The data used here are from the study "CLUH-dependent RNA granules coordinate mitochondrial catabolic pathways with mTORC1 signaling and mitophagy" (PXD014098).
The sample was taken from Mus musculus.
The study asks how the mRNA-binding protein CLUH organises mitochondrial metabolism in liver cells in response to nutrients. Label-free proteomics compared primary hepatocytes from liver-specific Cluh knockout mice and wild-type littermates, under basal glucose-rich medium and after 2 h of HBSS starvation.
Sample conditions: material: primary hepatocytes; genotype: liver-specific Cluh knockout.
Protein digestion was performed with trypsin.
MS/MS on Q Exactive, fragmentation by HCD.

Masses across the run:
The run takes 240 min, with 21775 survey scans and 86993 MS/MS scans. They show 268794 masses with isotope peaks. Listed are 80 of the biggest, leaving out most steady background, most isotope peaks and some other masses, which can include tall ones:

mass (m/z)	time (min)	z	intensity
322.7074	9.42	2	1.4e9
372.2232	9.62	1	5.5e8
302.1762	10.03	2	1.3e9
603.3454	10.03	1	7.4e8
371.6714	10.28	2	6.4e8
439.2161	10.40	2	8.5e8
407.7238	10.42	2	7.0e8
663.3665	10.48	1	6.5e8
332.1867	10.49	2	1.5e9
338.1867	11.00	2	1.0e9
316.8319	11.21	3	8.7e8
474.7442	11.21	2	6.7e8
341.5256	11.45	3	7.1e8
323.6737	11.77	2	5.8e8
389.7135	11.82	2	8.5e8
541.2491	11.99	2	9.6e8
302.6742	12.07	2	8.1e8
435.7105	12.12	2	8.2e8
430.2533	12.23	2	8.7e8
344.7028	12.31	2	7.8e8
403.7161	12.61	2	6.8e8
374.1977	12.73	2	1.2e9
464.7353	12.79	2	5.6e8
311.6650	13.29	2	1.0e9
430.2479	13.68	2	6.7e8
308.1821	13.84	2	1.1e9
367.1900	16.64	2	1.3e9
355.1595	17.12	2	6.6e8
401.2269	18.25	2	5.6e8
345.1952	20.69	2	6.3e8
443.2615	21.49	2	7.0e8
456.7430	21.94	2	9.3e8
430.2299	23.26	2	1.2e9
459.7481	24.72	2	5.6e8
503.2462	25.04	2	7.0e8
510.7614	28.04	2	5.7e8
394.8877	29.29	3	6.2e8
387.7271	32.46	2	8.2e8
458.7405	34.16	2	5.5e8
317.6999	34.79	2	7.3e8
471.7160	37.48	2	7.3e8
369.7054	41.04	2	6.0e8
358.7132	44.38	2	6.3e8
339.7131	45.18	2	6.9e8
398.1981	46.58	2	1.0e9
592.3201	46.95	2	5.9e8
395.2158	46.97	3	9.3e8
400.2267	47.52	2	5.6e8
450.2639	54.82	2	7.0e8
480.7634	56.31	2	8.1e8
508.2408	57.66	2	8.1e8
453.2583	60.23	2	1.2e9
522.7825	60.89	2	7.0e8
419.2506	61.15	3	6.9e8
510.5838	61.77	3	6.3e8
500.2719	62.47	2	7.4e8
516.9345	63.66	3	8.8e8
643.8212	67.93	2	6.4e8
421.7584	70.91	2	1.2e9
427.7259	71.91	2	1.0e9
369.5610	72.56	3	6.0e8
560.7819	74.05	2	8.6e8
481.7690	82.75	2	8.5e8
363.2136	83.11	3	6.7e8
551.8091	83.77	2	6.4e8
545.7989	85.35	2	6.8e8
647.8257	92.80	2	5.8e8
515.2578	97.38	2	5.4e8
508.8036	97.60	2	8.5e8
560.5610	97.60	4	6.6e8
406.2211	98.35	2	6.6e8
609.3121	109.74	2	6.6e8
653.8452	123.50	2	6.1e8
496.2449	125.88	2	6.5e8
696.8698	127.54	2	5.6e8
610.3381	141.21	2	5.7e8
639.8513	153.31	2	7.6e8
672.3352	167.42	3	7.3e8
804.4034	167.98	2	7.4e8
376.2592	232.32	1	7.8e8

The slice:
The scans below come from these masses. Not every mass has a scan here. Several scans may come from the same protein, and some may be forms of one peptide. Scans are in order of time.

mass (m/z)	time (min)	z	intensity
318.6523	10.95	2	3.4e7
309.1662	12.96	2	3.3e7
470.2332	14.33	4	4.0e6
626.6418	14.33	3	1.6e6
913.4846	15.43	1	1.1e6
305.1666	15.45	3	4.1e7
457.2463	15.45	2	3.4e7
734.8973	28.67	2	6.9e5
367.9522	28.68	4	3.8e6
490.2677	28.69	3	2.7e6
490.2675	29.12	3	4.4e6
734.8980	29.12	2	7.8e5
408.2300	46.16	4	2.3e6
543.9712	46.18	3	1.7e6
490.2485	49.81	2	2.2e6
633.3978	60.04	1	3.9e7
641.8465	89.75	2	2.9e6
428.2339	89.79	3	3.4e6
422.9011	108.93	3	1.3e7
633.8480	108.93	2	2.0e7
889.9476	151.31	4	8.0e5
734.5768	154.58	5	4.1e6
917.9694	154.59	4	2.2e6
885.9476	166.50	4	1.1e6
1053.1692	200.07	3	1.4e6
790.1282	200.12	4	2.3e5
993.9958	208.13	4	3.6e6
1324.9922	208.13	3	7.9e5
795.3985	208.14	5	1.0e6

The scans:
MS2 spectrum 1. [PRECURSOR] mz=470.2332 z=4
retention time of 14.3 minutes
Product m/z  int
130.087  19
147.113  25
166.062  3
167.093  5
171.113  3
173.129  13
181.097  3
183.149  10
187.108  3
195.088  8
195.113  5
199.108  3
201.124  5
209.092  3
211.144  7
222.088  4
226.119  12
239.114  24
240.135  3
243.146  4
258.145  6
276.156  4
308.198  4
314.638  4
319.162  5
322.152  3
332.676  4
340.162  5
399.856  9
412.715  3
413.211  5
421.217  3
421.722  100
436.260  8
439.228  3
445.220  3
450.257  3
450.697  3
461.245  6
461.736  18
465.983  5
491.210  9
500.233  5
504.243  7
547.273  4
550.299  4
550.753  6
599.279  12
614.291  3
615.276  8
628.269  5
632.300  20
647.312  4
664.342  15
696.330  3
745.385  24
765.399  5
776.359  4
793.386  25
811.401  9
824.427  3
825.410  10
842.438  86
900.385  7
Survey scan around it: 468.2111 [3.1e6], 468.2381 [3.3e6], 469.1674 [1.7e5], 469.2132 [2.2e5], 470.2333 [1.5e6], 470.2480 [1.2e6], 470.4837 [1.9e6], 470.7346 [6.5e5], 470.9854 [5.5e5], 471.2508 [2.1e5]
Annotated peaks: y1-NH3 (130.087), y1 (147.113), b2 (239.114), int TVG-H2O (240.135), int TVG (258.145), y6^2+ (314.638), y3 (319.162), b3-H2O (322.152), b6-NH3^2+ (332.676), b3 (340.162), y12^3+ (399.856), b4-H2O (421.217), b4 (439.228), y9^2+ (450.697), y5 (491.210), y10^2+ (500.233), y16^3+ (547.273), y11^2+ (550.753), y12^2+ (599.279), y6 (628.269), b6-NH3 (664.342), y16-H2O^2+ (811.401), y9 (900.385)
Top hit: THTVNKPTVGSQHGDGDK - 0.99
Source protein: Cordon-bleu protein-like 1 (Cobll1, Q3UMF0)

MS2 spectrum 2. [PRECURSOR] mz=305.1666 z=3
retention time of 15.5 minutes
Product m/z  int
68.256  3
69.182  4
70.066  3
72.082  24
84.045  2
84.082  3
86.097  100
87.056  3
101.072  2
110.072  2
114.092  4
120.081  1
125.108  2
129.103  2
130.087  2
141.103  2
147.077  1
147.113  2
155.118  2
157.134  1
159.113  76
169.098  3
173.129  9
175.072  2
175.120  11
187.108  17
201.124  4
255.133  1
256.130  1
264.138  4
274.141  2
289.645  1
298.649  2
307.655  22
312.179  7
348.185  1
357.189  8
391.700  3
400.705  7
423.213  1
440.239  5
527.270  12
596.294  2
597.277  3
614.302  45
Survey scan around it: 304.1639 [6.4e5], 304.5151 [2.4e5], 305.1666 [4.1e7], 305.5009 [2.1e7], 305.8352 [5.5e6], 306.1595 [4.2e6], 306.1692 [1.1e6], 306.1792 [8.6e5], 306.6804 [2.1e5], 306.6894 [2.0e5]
Annotated peaks: immonium V (72.082), immonium Q-NH3 (84.045), immonium L/I (86.097), immonium Q (101.072), immonium H (110.072), int SS-CO (147.077), int SV-CO (159.113), int SV-H2O (169.098), a2 (173.129), int SS (175.072), y1 (175.120), int SV (187.108), b2 (201.124), y4-H2O^2+ (255.133), int SVS-H2O (256.130), y4^2+ (264.138), int SVS (274.141), y5-H2O^2+ (298.649), y5^2+ (307.655), y2 (312.179), y6-H2O^2+ (348.185), y6^2+ (357.189), y7-H2O^2+ (391.700), y7^2+ (400.705), y3-NH3 (423.213), y3 (440.239), y4 (527.270), y5-H2O (596.294), y5-NH3 (597.277), y5 (614.302)
Top hit: LSVSSQHR - 0.99
Source protein: N-acetyltransferase family 8 member 2 (Nat8f2, Q8CHQ9) (or a close relative)

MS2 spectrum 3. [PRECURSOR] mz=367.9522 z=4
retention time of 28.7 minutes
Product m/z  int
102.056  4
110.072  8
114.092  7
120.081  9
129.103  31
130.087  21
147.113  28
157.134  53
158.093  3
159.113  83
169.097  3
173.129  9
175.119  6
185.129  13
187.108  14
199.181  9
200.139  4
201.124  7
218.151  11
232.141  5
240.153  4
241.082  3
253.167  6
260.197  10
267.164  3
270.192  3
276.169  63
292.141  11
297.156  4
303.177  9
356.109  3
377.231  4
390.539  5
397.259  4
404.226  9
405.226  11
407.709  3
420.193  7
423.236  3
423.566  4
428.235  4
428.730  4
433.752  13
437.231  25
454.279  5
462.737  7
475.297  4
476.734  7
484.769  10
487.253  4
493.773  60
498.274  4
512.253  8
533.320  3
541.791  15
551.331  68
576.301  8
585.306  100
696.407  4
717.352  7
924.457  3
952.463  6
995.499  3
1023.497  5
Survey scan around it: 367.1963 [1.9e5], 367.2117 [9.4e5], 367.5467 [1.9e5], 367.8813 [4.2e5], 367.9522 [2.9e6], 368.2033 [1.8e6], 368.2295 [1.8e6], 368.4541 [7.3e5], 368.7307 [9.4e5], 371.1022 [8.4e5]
Against scan 2, the neutral mass is about 555.30 Da heavier. The peaks in common include that scan's b2. Moved by the same mass, divided by the ion's charge: that scan's y4^2+ to 541.791 (y10^2+ here), y5^2+ to 585.306 (y11^2+ here).
Annotated peaks: immonium H (110.072), y1-H2O (129.103), y1-NH3 (130.087), y1 (147.113), a2 (173.129), y2-H2O (200.139), b2 (201.124), y2 (218.151), y11^3+ (390.539), y12^3+ (423.566), y8^2+ (433.752), y9^2+ (498.274), y10^2+ (541.791), y11-H2O^2+ (576.301), y11^2+ (585.306)
Top hit: LSVSSQ(deam)HRGQGIAK - 0.95
Source protein: N-acetyltransferase family 8 member 2 (Nat8f2, Q8CHQ9) (or a close relative)

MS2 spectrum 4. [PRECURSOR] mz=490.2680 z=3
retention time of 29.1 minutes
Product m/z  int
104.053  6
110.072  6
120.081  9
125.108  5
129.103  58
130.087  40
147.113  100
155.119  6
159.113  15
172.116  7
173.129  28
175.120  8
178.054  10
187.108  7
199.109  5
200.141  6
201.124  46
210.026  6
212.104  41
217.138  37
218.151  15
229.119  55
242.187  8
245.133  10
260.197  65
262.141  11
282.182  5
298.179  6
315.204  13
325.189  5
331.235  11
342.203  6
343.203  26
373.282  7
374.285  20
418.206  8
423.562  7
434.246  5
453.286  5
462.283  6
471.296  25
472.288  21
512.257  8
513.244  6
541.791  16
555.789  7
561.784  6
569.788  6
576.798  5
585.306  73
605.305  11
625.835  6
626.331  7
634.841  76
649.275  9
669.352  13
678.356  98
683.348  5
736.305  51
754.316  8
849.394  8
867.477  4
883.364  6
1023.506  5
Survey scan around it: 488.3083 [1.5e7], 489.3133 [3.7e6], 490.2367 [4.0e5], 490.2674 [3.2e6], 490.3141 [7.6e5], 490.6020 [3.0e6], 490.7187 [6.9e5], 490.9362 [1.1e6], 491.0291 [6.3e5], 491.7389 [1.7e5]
Same neutral mass as scan 3, in a different charge state and at about the same time. A modification may sit on another residue here, which would move the fragments between the two sites. Recurring here: scan 3's b2, y1, y2, y10^2+, y11^2+ and y12^3+.
Annotated peaks: immonium H (110.072), y1-H2O (129.103), y1-NH3 (130.087), y1 (147.113), int SV-CO (159.113), a2 (173.129), int SV (187.108), y2-H2O (200.141), b2 (201.124), y2 (218.151), b3-H2O (282.182), y3 (331.235), y12^3+ (423.562), y8^2+ (434.246), y10^2+ (541.791), b11^2+ (569.788), y11-NH3^2+ (576.798), y11^2+ (585.306), y12-H2O^2+ (625.835), b12^2+ (626.331), y12^2+ (634.841), y13-H2O^2+ (669.352), y13^2+ (678.356), y8 (867.477)
Top hit: LSVSSQHRGQ(deam)GIAK - 0.90
Source protein: N-acetyltransferase family 8 member 2 (Nat8f2, Q8CHQ9) (or a close relative)

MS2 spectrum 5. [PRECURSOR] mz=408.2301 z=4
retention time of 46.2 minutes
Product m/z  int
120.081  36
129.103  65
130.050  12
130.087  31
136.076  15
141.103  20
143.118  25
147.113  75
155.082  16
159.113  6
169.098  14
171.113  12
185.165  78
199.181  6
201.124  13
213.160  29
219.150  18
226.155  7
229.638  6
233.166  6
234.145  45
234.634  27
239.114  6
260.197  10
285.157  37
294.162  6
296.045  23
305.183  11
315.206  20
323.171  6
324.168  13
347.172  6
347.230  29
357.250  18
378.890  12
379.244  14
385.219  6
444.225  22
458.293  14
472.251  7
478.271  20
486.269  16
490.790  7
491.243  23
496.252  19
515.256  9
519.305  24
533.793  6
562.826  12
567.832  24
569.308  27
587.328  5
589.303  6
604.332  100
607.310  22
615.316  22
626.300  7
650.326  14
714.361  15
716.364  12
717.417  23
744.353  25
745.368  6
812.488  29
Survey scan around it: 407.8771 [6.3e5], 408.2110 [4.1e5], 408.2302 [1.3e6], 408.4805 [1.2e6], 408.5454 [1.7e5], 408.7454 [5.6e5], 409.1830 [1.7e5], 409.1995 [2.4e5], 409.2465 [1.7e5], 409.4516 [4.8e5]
Annotated peaks: y1-H2O (129.103), y1-NH3 (130.087), y1 (147.113), a2 (159.113), b2-H2O (169.098), y2 (260.197), int APGP (323.171), b3 (324.168), y11^3+ (378.890), y4 (458.293), y9^2+ (490.790), b5 (496.252), y10^2+ (519.305), y11^2+ (567.832), b7 (650.326), y7 (812.488)
Top hit: SVHTAPGPAPKEPTIK - 0.99
Source protein: Cordon-bleu protein-like 1 (Cobll1, Q3UMF0)
Apparently also in the isolation window: VLLGETGK (2+), giving b2 (213.160), y3 (305.183), y5 (491.243), y6 (604.332), y7 (717.417)

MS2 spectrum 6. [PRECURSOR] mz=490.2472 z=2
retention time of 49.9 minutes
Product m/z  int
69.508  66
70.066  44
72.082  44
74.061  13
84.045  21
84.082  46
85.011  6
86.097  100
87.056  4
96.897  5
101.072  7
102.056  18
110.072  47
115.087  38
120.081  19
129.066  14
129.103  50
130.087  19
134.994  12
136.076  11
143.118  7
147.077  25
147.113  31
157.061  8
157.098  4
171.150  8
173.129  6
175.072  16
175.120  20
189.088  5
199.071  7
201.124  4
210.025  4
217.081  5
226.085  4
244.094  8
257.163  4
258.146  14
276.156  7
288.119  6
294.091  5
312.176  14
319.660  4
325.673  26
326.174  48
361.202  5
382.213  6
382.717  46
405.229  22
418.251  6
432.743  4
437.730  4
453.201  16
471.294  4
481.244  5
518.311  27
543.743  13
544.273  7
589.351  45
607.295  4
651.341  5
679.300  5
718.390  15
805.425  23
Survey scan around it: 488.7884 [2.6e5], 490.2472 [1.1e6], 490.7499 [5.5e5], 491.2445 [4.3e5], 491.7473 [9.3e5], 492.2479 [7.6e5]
Annotated peaks: immonium V (72.082), immonium E-H2O (84.045), immonium L/I (86.097), immonium E (102.056), a2 (147.077), b2-H2O (157.061), b2 (175.072), y1 (175.120), b3-H2O (244.094), y2-NH3 (257.163), int SEA (288.119), y3 (405.229), y8-H2O^2+ (437.730), precursor-H2O^2+ (481.244), y4 (518.311), y5 (589.351), y6 (718.390), y7 (805.425)
Top hit: SSSEAIMVR - 0.99
Source protein: Cordon-bleu protein-like 1 (Cobll1, Q3UMF0)

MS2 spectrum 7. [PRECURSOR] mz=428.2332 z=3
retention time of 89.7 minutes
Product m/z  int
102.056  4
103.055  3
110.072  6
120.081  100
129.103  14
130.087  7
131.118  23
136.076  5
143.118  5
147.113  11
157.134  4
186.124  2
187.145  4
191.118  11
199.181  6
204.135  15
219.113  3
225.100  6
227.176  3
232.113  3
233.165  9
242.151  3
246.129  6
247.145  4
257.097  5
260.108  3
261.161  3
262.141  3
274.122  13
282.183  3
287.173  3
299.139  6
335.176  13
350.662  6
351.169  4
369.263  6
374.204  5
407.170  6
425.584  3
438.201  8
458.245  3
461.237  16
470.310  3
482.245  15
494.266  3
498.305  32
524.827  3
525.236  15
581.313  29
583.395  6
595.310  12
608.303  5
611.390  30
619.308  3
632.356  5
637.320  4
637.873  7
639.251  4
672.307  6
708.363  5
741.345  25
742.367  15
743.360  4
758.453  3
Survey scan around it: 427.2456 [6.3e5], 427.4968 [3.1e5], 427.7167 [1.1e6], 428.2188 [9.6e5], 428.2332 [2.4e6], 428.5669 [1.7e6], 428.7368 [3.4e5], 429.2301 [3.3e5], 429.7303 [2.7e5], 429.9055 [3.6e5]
Annotated peaks: immonium E (102.056), immonium F (120.081), y1-H2O (129.103), y1-NH3 (130.087), y1 (147.113), y3-CH4SO (287.173), y3 (351.169), b3 (369.263), y4-CH4SO (374.204), y4 (438.201), y5-CH4SO (461.237), a4 (470.310), b4 (498.305), y5 (525.236), a5 (583.395), y6-CH4SO (608.303), b5 (611.390), y6 (672.307), b6 (758.453)
Top hit: RVLELFSSGM(ox)K - 0.98
Source protein: N-acetyltransferase family 8 member 2 (Nat8f2, Q8CHQ9)
Apparently also in the isolation window: LC(cam)VFMGK (2+), giving y2 (204.135), b2 (274.122), y3 (335.176), y4 (482.245), y5 (581.313), y6 (741.345)

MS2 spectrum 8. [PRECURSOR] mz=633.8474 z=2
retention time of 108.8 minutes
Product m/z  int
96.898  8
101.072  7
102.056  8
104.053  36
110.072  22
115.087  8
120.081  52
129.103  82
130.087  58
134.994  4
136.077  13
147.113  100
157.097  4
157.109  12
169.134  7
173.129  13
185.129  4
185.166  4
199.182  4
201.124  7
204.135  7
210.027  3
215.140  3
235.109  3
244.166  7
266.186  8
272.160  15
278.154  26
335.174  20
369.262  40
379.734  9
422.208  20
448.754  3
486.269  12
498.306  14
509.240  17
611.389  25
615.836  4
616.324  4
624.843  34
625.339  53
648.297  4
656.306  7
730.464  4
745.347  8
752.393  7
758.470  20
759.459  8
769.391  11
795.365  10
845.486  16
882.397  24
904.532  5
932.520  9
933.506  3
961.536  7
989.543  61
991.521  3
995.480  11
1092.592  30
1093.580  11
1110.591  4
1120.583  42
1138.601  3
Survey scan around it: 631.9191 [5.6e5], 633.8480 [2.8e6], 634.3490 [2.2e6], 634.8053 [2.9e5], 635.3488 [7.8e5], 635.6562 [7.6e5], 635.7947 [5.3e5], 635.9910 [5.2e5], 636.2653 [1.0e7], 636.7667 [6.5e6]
Relative to scan 7, the neutral mass is about 16.00 Da lighter. Recurring here: that scan's b3, b4, b5 and y1. Moved by the same mass: that scan's y3 to 335.174, y4 to 422.208, y5 to 509.240, y6 to 656.306.
Annotated peaks: immonium E (102.056), immonium M (104.053), immonium F (120.081), y1-H2O (129.103), y1-NH3 (130.087), y1 (147.113), int FS (235.109), y2 (278.154), y3 (335.174), b3 (369.262), b6^2+ (379.734), y4 (422.208), b9-H2O^2+ (486.269), b4 (498.306), y5 (509.240), b5 (611.389), precursor-H2O^2+ (624.843), precursor-NH3^2+ (625.339), y6 (656.306), y7 (769.391), b7 (845.486), a8 (904.532), b8 (932.520), b9 (989.543), a10 (1092.592), y10 (1110.591), b10 (1120.583)
Top hit: RVLELFSSGMK - 0.99
Source protein: N-acetyltransferase family 8 member 2 (Nat8f2, Q8CHQ9)

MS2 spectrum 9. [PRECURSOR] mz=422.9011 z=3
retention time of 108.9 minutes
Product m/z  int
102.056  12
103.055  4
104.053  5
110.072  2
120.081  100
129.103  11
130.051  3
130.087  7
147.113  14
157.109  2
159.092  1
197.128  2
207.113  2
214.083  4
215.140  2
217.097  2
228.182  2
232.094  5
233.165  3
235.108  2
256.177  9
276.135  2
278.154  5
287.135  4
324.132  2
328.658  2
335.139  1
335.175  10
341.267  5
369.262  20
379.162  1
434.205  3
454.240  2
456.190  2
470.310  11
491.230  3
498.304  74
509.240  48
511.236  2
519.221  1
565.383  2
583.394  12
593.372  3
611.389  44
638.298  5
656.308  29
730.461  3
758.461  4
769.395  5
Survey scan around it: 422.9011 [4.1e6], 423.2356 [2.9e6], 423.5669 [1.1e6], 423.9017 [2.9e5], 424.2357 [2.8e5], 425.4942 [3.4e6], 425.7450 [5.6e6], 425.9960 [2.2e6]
Same neutral mass as scan 8, in a different charge state and at about the same time. Shared peaks include scan 8's b4, b5, y1, y2, y3, y5, y6 and y7.
Annotated peaks: immonium E (102.056), immonium M (104.053), immonium F (120.081), y1-H2O (129.103), y1-NH3 (130.087), y1 (147.113), int FS-CO (207.113), int SSG-H2O (214.083), int FS-H2O (217.097), a2 (228.182), int SSG (232.094), int FS (235.108), b2 (256.177), y2 (278.154), y6^2+ (328.658), y3 (335.175), a3 (341.267), b3 (369.262), int FSSG (379.162), a4 (470.310), y5-H2O (491.230), b4 (498.304), y5 (509.240), a5 (583.394), b5 (611.389), y6-H2O (638.298), y6 (656.308), a6 (730.461), b6 (758.461), y7 (769.395)
Top hit: RVLELFSSGMK - 0.99
Source protein: N-acetyltransferase family 8 member 2 (Nat8f2, Q8CHQ9)

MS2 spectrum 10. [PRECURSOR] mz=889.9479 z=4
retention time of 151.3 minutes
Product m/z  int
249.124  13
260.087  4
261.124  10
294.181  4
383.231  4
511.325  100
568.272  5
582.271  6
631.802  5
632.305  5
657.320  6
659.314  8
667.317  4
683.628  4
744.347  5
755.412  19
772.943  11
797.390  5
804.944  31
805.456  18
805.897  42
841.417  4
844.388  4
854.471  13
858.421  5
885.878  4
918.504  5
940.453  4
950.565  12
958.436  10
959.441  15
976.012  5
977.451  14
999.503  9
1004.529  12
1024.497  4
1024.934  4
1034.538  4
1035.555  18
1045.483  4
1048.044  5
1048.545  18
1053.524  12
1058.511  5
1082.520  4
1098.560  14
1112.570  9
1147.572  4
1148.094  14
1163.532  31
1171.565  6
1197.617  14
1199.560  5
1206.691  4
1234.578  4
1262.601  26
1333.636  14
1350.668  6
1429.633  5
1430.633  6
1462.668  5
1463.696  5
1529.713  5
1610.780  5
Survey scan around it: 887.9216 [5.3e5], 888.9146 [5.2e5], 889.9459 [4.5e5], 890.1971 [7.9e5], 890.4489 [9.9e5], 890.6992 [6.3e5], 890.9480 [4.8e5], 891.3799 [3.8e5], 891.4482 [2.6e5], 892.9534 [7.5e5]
Annotated peaks: int SGD (260.087), y5 (511.325), b10^2+ (582.271), b11^2+ (631.802), b11^2+ iso1 (632.305), b12^2+ (667.317), y15^2+ (755.412), y16-CH4SO^2+ (772.943), y16^2+ (804.944), y17^2+ (854.471), y18^2+ (918.504), y9 (950.565), b9-H2O (959.441), y19^2+ (976.012), b9 (977.451), y20^2+ (1004.529), b19^2+ (1024.497), y21^2+ (1048.044), y22^2+ (1112.570), y23^2+ (1148.094), b10 (1163.532), y24^2+ (1197.617), y12 (1206.691), b11 (1262.601), b12 (1333.636), b13 (1462.668)
Top hit: SYLNAHGSFWVAESGDQVVGM(ox)VGAQPVKDPPLGK - 0.90
Source protein: N-acetyltransferase family 8 member 2 (Nat8f2, Q8CHQ9)

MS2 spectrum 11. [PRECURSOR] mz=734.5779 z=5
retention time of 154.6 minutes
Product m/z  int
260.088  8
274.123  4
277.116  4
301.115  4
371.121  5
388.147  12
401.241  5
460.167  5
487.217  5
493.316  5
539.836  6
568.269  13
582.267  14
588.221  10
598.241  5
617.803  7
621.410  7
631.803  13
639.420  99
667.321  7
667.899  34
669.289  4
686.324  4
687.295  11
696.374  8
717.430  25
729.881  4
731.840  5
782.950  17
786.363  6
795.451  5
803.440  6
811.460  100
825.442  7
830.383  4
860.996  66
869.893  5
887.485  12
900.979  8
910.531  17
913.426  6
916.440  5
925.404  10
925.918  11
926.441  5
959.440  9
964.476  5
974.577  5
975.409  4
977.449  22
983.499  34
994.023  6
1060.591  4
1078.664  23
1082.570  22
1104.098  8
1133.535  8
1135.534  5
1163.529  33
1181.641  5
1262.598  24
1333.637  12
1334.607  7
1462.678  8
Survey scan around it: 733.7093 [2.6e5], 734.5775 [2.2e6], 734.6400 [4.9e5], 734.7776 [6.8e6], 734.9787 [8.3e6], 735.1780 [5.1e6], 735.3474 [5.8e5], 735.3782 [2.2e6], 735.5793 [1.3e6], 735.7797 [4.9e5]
Compared with scan 10, this peptide measures about 112.09 Da heavier. The peaks in common include scan 10's b9, b10, b10^2+, b11, b11^2+, b12, b12^2+ and b13. Shifted by that mass, divided by the ion's charge: scan 10's y15^2+ to 811.460 (y16^2+ here), y16^2+ to 860.996 (y17^2+ here), y17^2+ to 910.531 (y18^2+ here), y20^2+ to 1060.591 (y21^2+ here), y21^2+ to 1104.098 (y22^2+ here).
Annotated peaks: int SGD (260.088), int GDQ (301.115), int SGDQ (388.147), int PPLGK (493.316), y10^2+ (539.836), b10^2+ (582.267), b11^2+ (631.803), y6 (639.420), b12^2+ (667.321), y13^2+ (667.899), b6 (686.324), y14^2+ (717.430), b13^2+ (731.840), y15^2+ (782.950), y16^2+ (811.460), b8 (830.383), y17^2+ (860.996), y18^2+ (910.531), b17^2+ (925.404), b9-H2O (959.440), b9 (977.449), y21^2+ (1060.591), y10 (1078.664), y22^2+ (1104.098), a10 (1135.534), b10 (1163.529), b11 (1262.598), b12 (1333.637), b13 (1462.678)
Top hit: SYLNAHGSFWVAESGDQVVGMVGAQPVKDPPLGKK - 0.90
Source protein: N-acetyltransferase family 8 member 2 (Nat8f2, Q8CHQ9)

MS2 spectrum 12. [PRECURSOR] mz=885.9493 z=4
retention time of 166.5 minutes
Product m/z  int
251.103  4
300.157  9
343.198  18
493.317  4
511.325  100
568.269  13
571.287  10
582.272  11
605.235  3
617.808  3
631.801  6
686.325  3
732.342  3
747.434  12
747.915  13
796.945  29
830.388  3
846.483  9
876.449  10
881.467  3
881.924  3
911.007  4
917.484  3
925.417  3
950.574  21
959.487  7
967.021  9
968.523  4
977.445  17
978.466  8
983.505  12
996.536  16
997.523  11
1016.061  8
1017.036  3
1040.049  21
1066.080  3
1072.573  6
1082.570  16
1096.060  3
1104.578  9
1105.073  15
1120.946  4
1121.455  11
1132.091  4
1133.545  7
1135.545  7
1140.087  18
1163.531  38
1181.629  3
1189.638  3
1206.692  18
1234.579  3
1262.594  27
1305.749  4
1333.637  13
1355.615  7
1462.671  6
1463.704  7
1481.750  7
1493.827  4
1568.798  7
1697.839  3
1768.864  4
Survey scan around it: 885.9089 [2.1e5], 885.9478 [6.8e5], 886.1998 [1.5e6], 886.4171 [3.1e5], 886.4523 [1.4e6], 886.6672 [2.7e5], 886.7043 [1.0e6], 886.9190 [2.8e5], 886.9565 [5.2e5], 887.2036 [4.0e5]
Compared with scan 10, this peptide measures about 15.99 Da lighter. Recurring here: that scan's b10^2+, b11, b11^2+, b12, b13, y5, y9 and y12. Shifted by that mass, divided by the ion's charge: scan 10's y16^2+ to 796.945, y17^2+ to 846.483, y20^2+ to 996.536, y21^2+ to 1040.049, y22^2+ to 1104.578.
Annotated peaks: b2 (251.103), int VAE (300.157), int VKD (343.198), y5 (511.325), b10^2+ (582.272), b11^2+ (631.801), b6 (686.325), y16^2+ (796.945), b8 (830.388), y17^2+ (846.483), b17^2+ (925.417), y9 (950.574), b9 (977.445), y20^2+ (996.536), y21^2+ (1040.049), y22-NH3^2+ (1096.060), y22^2+ (1104.578), y22^2+ iso1 (1105.073), y23^2+ (1140.087), b10 (1163.531), y24^2+ (1189.638), y12 (1206.692), b11 (1262.594), y13 (1305.749), b12 (1333.637), b13 (1462.671), y15 (1493.827), b33^2+ (1697.839)
Top hit: SYLNAHGSFWVAESGDQVVGMVGAQPVKDPPLGK - 0.99
Source protein: N-acetyltransferase family 8 member 2 (Nat8f2, Q8CHQ9)

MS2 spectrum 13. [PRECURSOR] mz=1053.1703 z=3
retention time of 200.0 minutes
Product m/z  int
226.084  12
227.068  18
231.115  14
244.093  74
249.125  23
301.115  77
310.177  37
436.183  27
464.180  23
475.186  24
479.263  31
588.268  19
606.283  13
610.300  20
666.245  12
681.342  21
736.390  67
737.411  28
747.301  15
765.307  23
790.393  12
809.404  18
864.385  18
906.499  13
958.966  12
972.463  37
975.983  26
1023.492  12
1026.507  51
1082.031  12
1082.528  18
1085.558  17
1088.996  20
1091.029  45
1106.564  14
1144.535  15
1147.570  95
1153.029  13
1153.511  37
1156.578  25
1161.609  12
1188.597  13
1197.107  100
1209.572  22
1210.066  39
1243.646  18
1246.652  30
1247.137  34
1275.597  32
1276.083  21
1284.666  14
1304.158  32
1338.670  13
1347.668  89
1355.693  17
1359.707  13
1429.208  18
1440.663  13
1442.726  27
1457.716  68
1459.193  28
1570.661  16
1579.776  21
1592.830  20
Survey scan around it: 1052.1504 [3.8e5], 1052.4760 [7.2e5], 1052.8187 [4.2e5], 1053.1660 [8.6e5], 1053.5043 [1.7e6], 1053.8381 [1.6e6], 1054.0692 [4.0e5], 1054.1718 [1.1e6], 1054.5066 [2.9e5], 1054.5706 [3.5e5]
Annotated peaks: b2-H2O (226.084), b2-NH3 (227.068), b2 (244.093), b3 (301.115), a4 (436.183), b4 (464.180), y4 (479.263), y5 (610.300), b6 (666.245), y6 (681.342), b7-H2O (747.301), b7 (765.307), y14^2+ (790.393), y7 (809.404), b8 (864.385), y8 (972.463), y18^2+ (975.983), y19^2+ (1026.507), y20-H2O^2+ (1082.031), y20-NH3^2+ (1082.528), y9 (1085.558), y20^2+ (1091.029), y21^2+ (1147.570), y10 (1156.578), y22-NH3^2+ (1188.597), y22^2+ (1197.107), y23^2+ (1246.652), y11 (1284.666), y24^2+ (1304.158), y12-NH3 (1338.670), y25^2+ (1347.668), y12 (1355.693), y26^2+ (1429.208), y13 (1442.726), y27^2+ (1457.716), y14 (1579.776)
Top hit: DQGYSDVVLETGSVQHSAQALYQAMGFQK - 0.99
Source protein: N-acetyltransferase family 8 member 2 (Nat8f2, Q8CHQ9)

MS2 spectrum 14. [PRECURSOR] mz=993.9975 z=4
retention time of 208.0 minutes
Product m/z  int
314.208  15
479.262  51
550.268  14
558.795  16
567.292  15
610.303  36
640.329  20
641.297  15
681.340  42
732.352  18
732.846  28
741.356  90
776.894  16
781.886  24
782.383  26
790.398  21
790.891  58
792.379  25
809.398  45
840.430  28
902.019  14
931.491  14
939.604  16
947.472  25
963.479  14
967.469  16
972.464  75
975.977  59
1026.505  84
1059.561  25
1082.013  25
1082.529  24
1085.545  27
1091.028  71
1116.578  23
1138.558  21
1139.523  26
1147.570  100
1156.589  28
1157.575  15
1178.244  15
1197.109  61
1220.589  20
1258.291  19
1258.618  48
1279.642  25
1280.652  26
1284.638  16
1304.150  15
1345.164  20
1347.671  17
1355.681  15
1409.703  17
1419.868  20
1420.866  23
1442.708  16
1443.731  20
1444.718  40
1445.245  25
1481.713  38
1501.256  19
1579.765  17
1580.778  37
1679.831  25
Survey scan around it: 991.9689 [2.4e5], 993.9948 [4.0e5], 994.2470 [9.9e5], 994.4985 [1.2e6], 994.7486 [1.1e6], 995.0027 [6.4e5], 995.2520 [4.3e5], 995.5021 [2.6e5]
Against scan 13, this peptide measures about 815.47 Da heavier. Recurring here: that scan's y14^2+, y18^2+, y19^2+, y20^2+, y21^2+, y22^2+, y24^2+ and y25^2+. Shifted by that mass: that scan's b2 to 1059.561 (b9 here), b3 to 1116.578 (b10 here), b4 to 1279.642 (b11 here), b6 to 1481.713 (b13 here), b7 to 1580.778 (b14 here).
Annotated peaks: b3 (314.208), y4 (479.262), b10^2+ (558.795), y5 (610.303), b11^2+ (640.329), y6 (681.340), b13-H2O^2+ (732.352), b13-NH3^2+ (732.846), b13^2+ (741.356), b14-H2O^2+ (781.886), b14-NH3^2+ (782.383), y14^2+ (790.398), b14^2+ (790.891), y7-NH3 (792.379), y7 (809.398), b15^2+ (840.430), b8 (931.491), y17^2+ (947.472), b27^3+ (963.479), y18-NH3^2+ (967.469), y8 (972.464), y18^2+ (975.977), y19^2+ (1026.505), b9 (1059.561), y20-H2O^2+ (1082.013), y20-NH3^2+ (1082.529), y9 (1085.545), y20^2+ (1091.028), b10 (1116.578), y21-H2O^2+ (1138.558), y21^2+ (1147.570), y10 (1156.589), y22^2+ (1197.109), y33^3+ (1220.589), y34^3+ (1258.291), y34^3+ iso1 (1258.618), b11 (1279.642), b11 iso1 (1280.652), y11 (1284.638), y24^2+ (1304.150), b25^2+ (1345.164), y25^2+ (1347.671), y12 (1355.681), y13 (1442.708), b27^2+ (1444.718), b13 (1481.713), b28^2+ (1501.256), y14 (1579.765), b14 (1580.778), b15 (1679.831)
Top hit: TVLQFARDQGYSDVVLETGSVQHSAQALYQAMGFQK - 0.99
Source protein: N-acetyltransferase family 8 member 2 (Nat8f2, Q8CHQ9)

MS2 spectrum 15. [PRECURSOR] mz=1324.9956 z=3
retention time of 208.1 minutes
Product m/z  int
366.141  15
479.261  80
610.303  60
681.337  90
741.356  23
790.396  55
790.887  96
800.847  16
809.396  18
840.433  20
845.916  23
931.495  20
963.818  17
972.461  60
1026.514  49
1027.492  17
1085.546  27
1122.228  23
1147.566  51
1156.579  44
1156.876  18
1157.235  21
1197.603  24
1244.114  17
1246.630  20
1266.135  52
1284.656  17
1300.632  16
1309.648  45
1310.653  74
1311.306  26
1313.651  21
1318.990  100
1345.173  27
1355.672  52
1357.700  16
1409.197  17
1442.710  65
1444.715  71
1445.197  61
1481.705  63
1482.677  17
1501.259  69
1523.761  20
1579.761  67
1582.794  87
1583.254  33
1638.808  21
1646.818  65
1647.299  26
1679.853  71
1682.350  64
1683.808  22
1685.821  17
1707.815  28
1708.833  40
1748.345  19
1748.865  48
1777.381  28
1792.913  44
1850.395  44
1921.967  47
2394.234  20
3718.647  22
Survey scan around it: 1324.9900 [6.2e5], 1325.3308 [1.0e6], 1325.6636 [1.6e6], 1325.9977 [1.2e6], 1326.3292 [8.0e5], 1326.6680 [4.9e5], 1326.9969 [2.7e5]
The same neutral mass as scan 14, in a different charge state and at about the same time. Recurring here: that scan's y10, y11, y12, y13, y14, y14^2+, y19^2+ and y21^2+.
Annotated peaks: y4 (479.261), y5 (610.303), y6 (681.337), b13^2+ (741.356), y14^2+ (790.396), b14^2+ (790.887), y7 (809.396), b15^2+ (840.433), y15-NH3^2+ (845.916), b8 (931.495), y8 (972.461), y19^2+ (1026.514), y9 (1085.546), y21^2+ (1147.566), y10 (1156.579), b22^2+ (1197.603), y23^2+ (1246.630), b23^2+ (1266.135), y11 (1284.656), b24-H2O^2+ (1300.632), b24^2+ (1309.648), precursor-H2O^3+ (1318.990), b25^2+ (1345.173), y12 (1355.672), b26^2+ (1409.197), y13 (1442.710), b27^2+ (1444.715), b13 (1481.705), b28^2+ (1501.259), y14 (1579.761), b29^2+ (1582.794), b30^2+ (1646.818), b15 (1679.853), b31^2+ (1682.350), y31-H2O^2+ (1683.808), y15 (1707.815), b16 (1792.913), b17 (1921.967), b22 (2394.234)
Top hit: TVLQFARDQGYSDVVLETGSVQHSAQALYQAMGFQK - 0.99
Source protein: N-acetyltransferase family 8 member 2 (Nat8f2, Q8CHQ9)

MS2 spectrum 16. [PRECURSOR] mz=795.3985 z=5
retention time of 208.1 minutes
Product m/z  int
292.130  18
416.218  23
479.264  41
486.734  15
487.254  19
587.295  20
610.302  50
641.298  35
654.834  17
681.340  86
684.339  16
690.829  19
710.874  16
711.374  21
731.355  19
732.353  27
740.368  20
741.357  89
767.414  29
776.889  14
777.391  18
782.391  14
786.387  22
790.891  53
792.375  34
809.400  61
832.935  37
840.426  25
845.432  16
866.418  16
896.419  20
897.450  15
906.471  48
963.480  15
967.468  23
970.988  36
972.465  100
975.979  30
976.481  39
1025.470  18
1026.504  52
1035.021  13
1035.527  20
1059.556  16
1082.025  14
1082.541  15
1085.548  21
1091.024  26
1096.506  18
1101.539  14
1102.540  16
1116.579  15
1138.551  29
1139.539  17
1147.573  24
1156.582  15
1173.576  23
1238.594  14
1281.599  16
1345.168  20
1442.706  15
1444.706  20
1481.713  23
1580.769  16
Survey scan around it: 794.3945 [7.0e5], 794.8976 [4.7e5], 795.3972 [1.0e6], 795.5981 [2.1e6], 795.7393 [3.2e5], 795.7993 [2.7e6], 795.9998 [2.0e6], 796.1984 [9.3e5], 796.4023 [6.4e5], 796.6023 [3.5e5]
Same neutral mass as scan 14, in a different charge state and at about the same time. Shared peaks include scan 14's y8, y9, y10, y13, y18^2+, y19^2+, y20^2+ and y21^2+.
Annotated peaks: int YQ (292.130), y4 (479.264), y8^2+ (486.734), y5 (610.302), y6 (681.340), b13-H2O^2+ (732.353), b13^2+ (741.357), b14^2+ (790.891), y7-NH3 (792.375), y7 (809.400), b15^2+ (840.426), b27^3+ (963.480), y18-NH3^2+ (967.468), y8 (972.465), y18^2+ (975.979), y18^2+ iso1 (976.481), y19^2+ (1026.504), b9 (1059.556), y20-H2O^2+ (1082.025), y9 (1085.548), y20^2+ (1091.024), b10 (1116.579), y21-H2O^2+ (1138.551), y21^2+ (1147.573), y10 (1156.582), b25^2+ (1345.168), y13 (1442.706), b27^2+ (1444.706), b13 (1481.713), b14 (1580.769)
Top hit: TVLQFARDQGYSDVVLETGSVQHSAQALYQAMGFQK - 0.90
Source protein: N-acetyltransferase family 8 member 2 (Nat8f2, Q8CHQ9)

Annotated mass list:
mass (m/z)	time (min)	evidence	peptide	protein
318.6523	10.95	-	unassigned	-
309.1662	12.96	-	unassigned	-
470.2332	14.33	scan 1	THTVNKPTVGSQHGDGDK	Cobll1
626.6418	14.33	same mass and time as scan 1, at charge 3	THTVNKPTVGSQHGDGDK	Cobll1
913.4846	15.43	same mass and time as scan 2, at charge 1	LSVSSQHR	Nat8f2 (or a close relative)
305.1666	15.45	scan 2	LSVSSQHR	Nat8f2 (or a close relative)
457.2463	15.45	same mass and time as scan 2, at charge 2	LSVSSQHR	Nat8f2 (or a close relative)
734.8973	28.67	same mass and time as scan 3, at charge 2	LSVSSQ(deam)HRGQGIAK	Nat8f2 (or a close relative)
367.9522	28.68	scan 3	LSVSSQ(deam)HRGQGIAK	Nat8f2 (or a close relative)
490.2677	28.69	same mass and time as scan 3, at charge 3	LSVSSQ(deam)HRGQGIAK	Nat8f2 (or a close relative)
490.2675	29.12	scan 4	LSVSSQHRGQ(deam)GIAK	Nat8f2 (or a close relative)
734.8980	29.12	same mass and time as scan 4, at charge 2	LSVSSQHRGQ(deam)GIAK	Nat8f2 (or a close relative)
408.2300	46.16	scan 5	SVHTAPGPAPKEPTIK	Cobll1
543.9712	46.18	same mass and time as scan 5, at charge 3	SVHTAPGPAPKEPTIK	Cobll1
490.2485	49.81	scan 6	SSSEAIMVR	Cobll1
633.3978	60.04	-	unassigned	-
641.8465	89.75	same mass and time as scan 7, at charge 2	RVLELFSSGM(ox)K	Nat8f2
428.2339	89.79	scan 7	RVLELFSSGM(ox)K	Nat8f2
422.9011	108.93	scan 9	RVLELFSSGMK	Nat8f2
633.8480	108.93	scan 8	RVLELFSSGMK	Nat8f2
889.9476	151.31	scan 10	SYLNAHGSFWVAESGDQVVGM(ox)VGAQPVKDPPLGK	Nat8f2
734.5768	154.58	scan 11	SYLNAHGSFWVAESGDQVVGMVGAQPVKDPPLGKK	Nat8f2
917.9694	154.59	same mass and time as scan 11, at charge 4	SYLNAHGSFWVAESGDQVVGMVGAQPVKDPPLGKK	Nat8f2
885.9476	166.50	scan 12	SYLNAHGSFWVAESGDQVVGMVGAQPVKDPPLGK	Nat8f2
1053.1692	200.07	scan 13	DQGYSDVVLETGSVQHSAQALYQAMGFQK	Nat8f2
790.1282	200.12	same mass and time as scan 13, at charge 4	DQGYSDVVLETGSVQHSAQALYQAMGFQK	Nat8f2
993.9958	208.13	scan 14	TVLQFARDQGYSDVVLETGSVQHSAQALYQAMGFQK	Nat8f2
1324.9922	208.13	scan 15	TVLQFARDQGYSDVVLETGSVQHSAQALYQAMGFQK	Nat8f2
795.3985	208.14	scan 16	TVLQFARDQGYSDVVLETGSVQHSAQALYQAMGFQK	Nat8f2

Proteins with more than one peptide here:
- Scans 1, 5 and 6: 3 peptides of Cordon-bleu protein-like 1 (Cobll1, Q3UMF0). These scans cover residues 373-381, 969-984 and 1169-1186 of its 1273 residues.
- Scans 2, 3, 4, 7, 8, 9, 10, 11, 12, 13, 14, 15 and 16: 7 peptides of N-acetyltransferase family 8 member 2 (Nat8f2, Q8CHQ9). These scans cover residues 16-26, 100-134, 141-154 and 159-194 of its 238 residues. 2 of the peptides could also come from a close relative.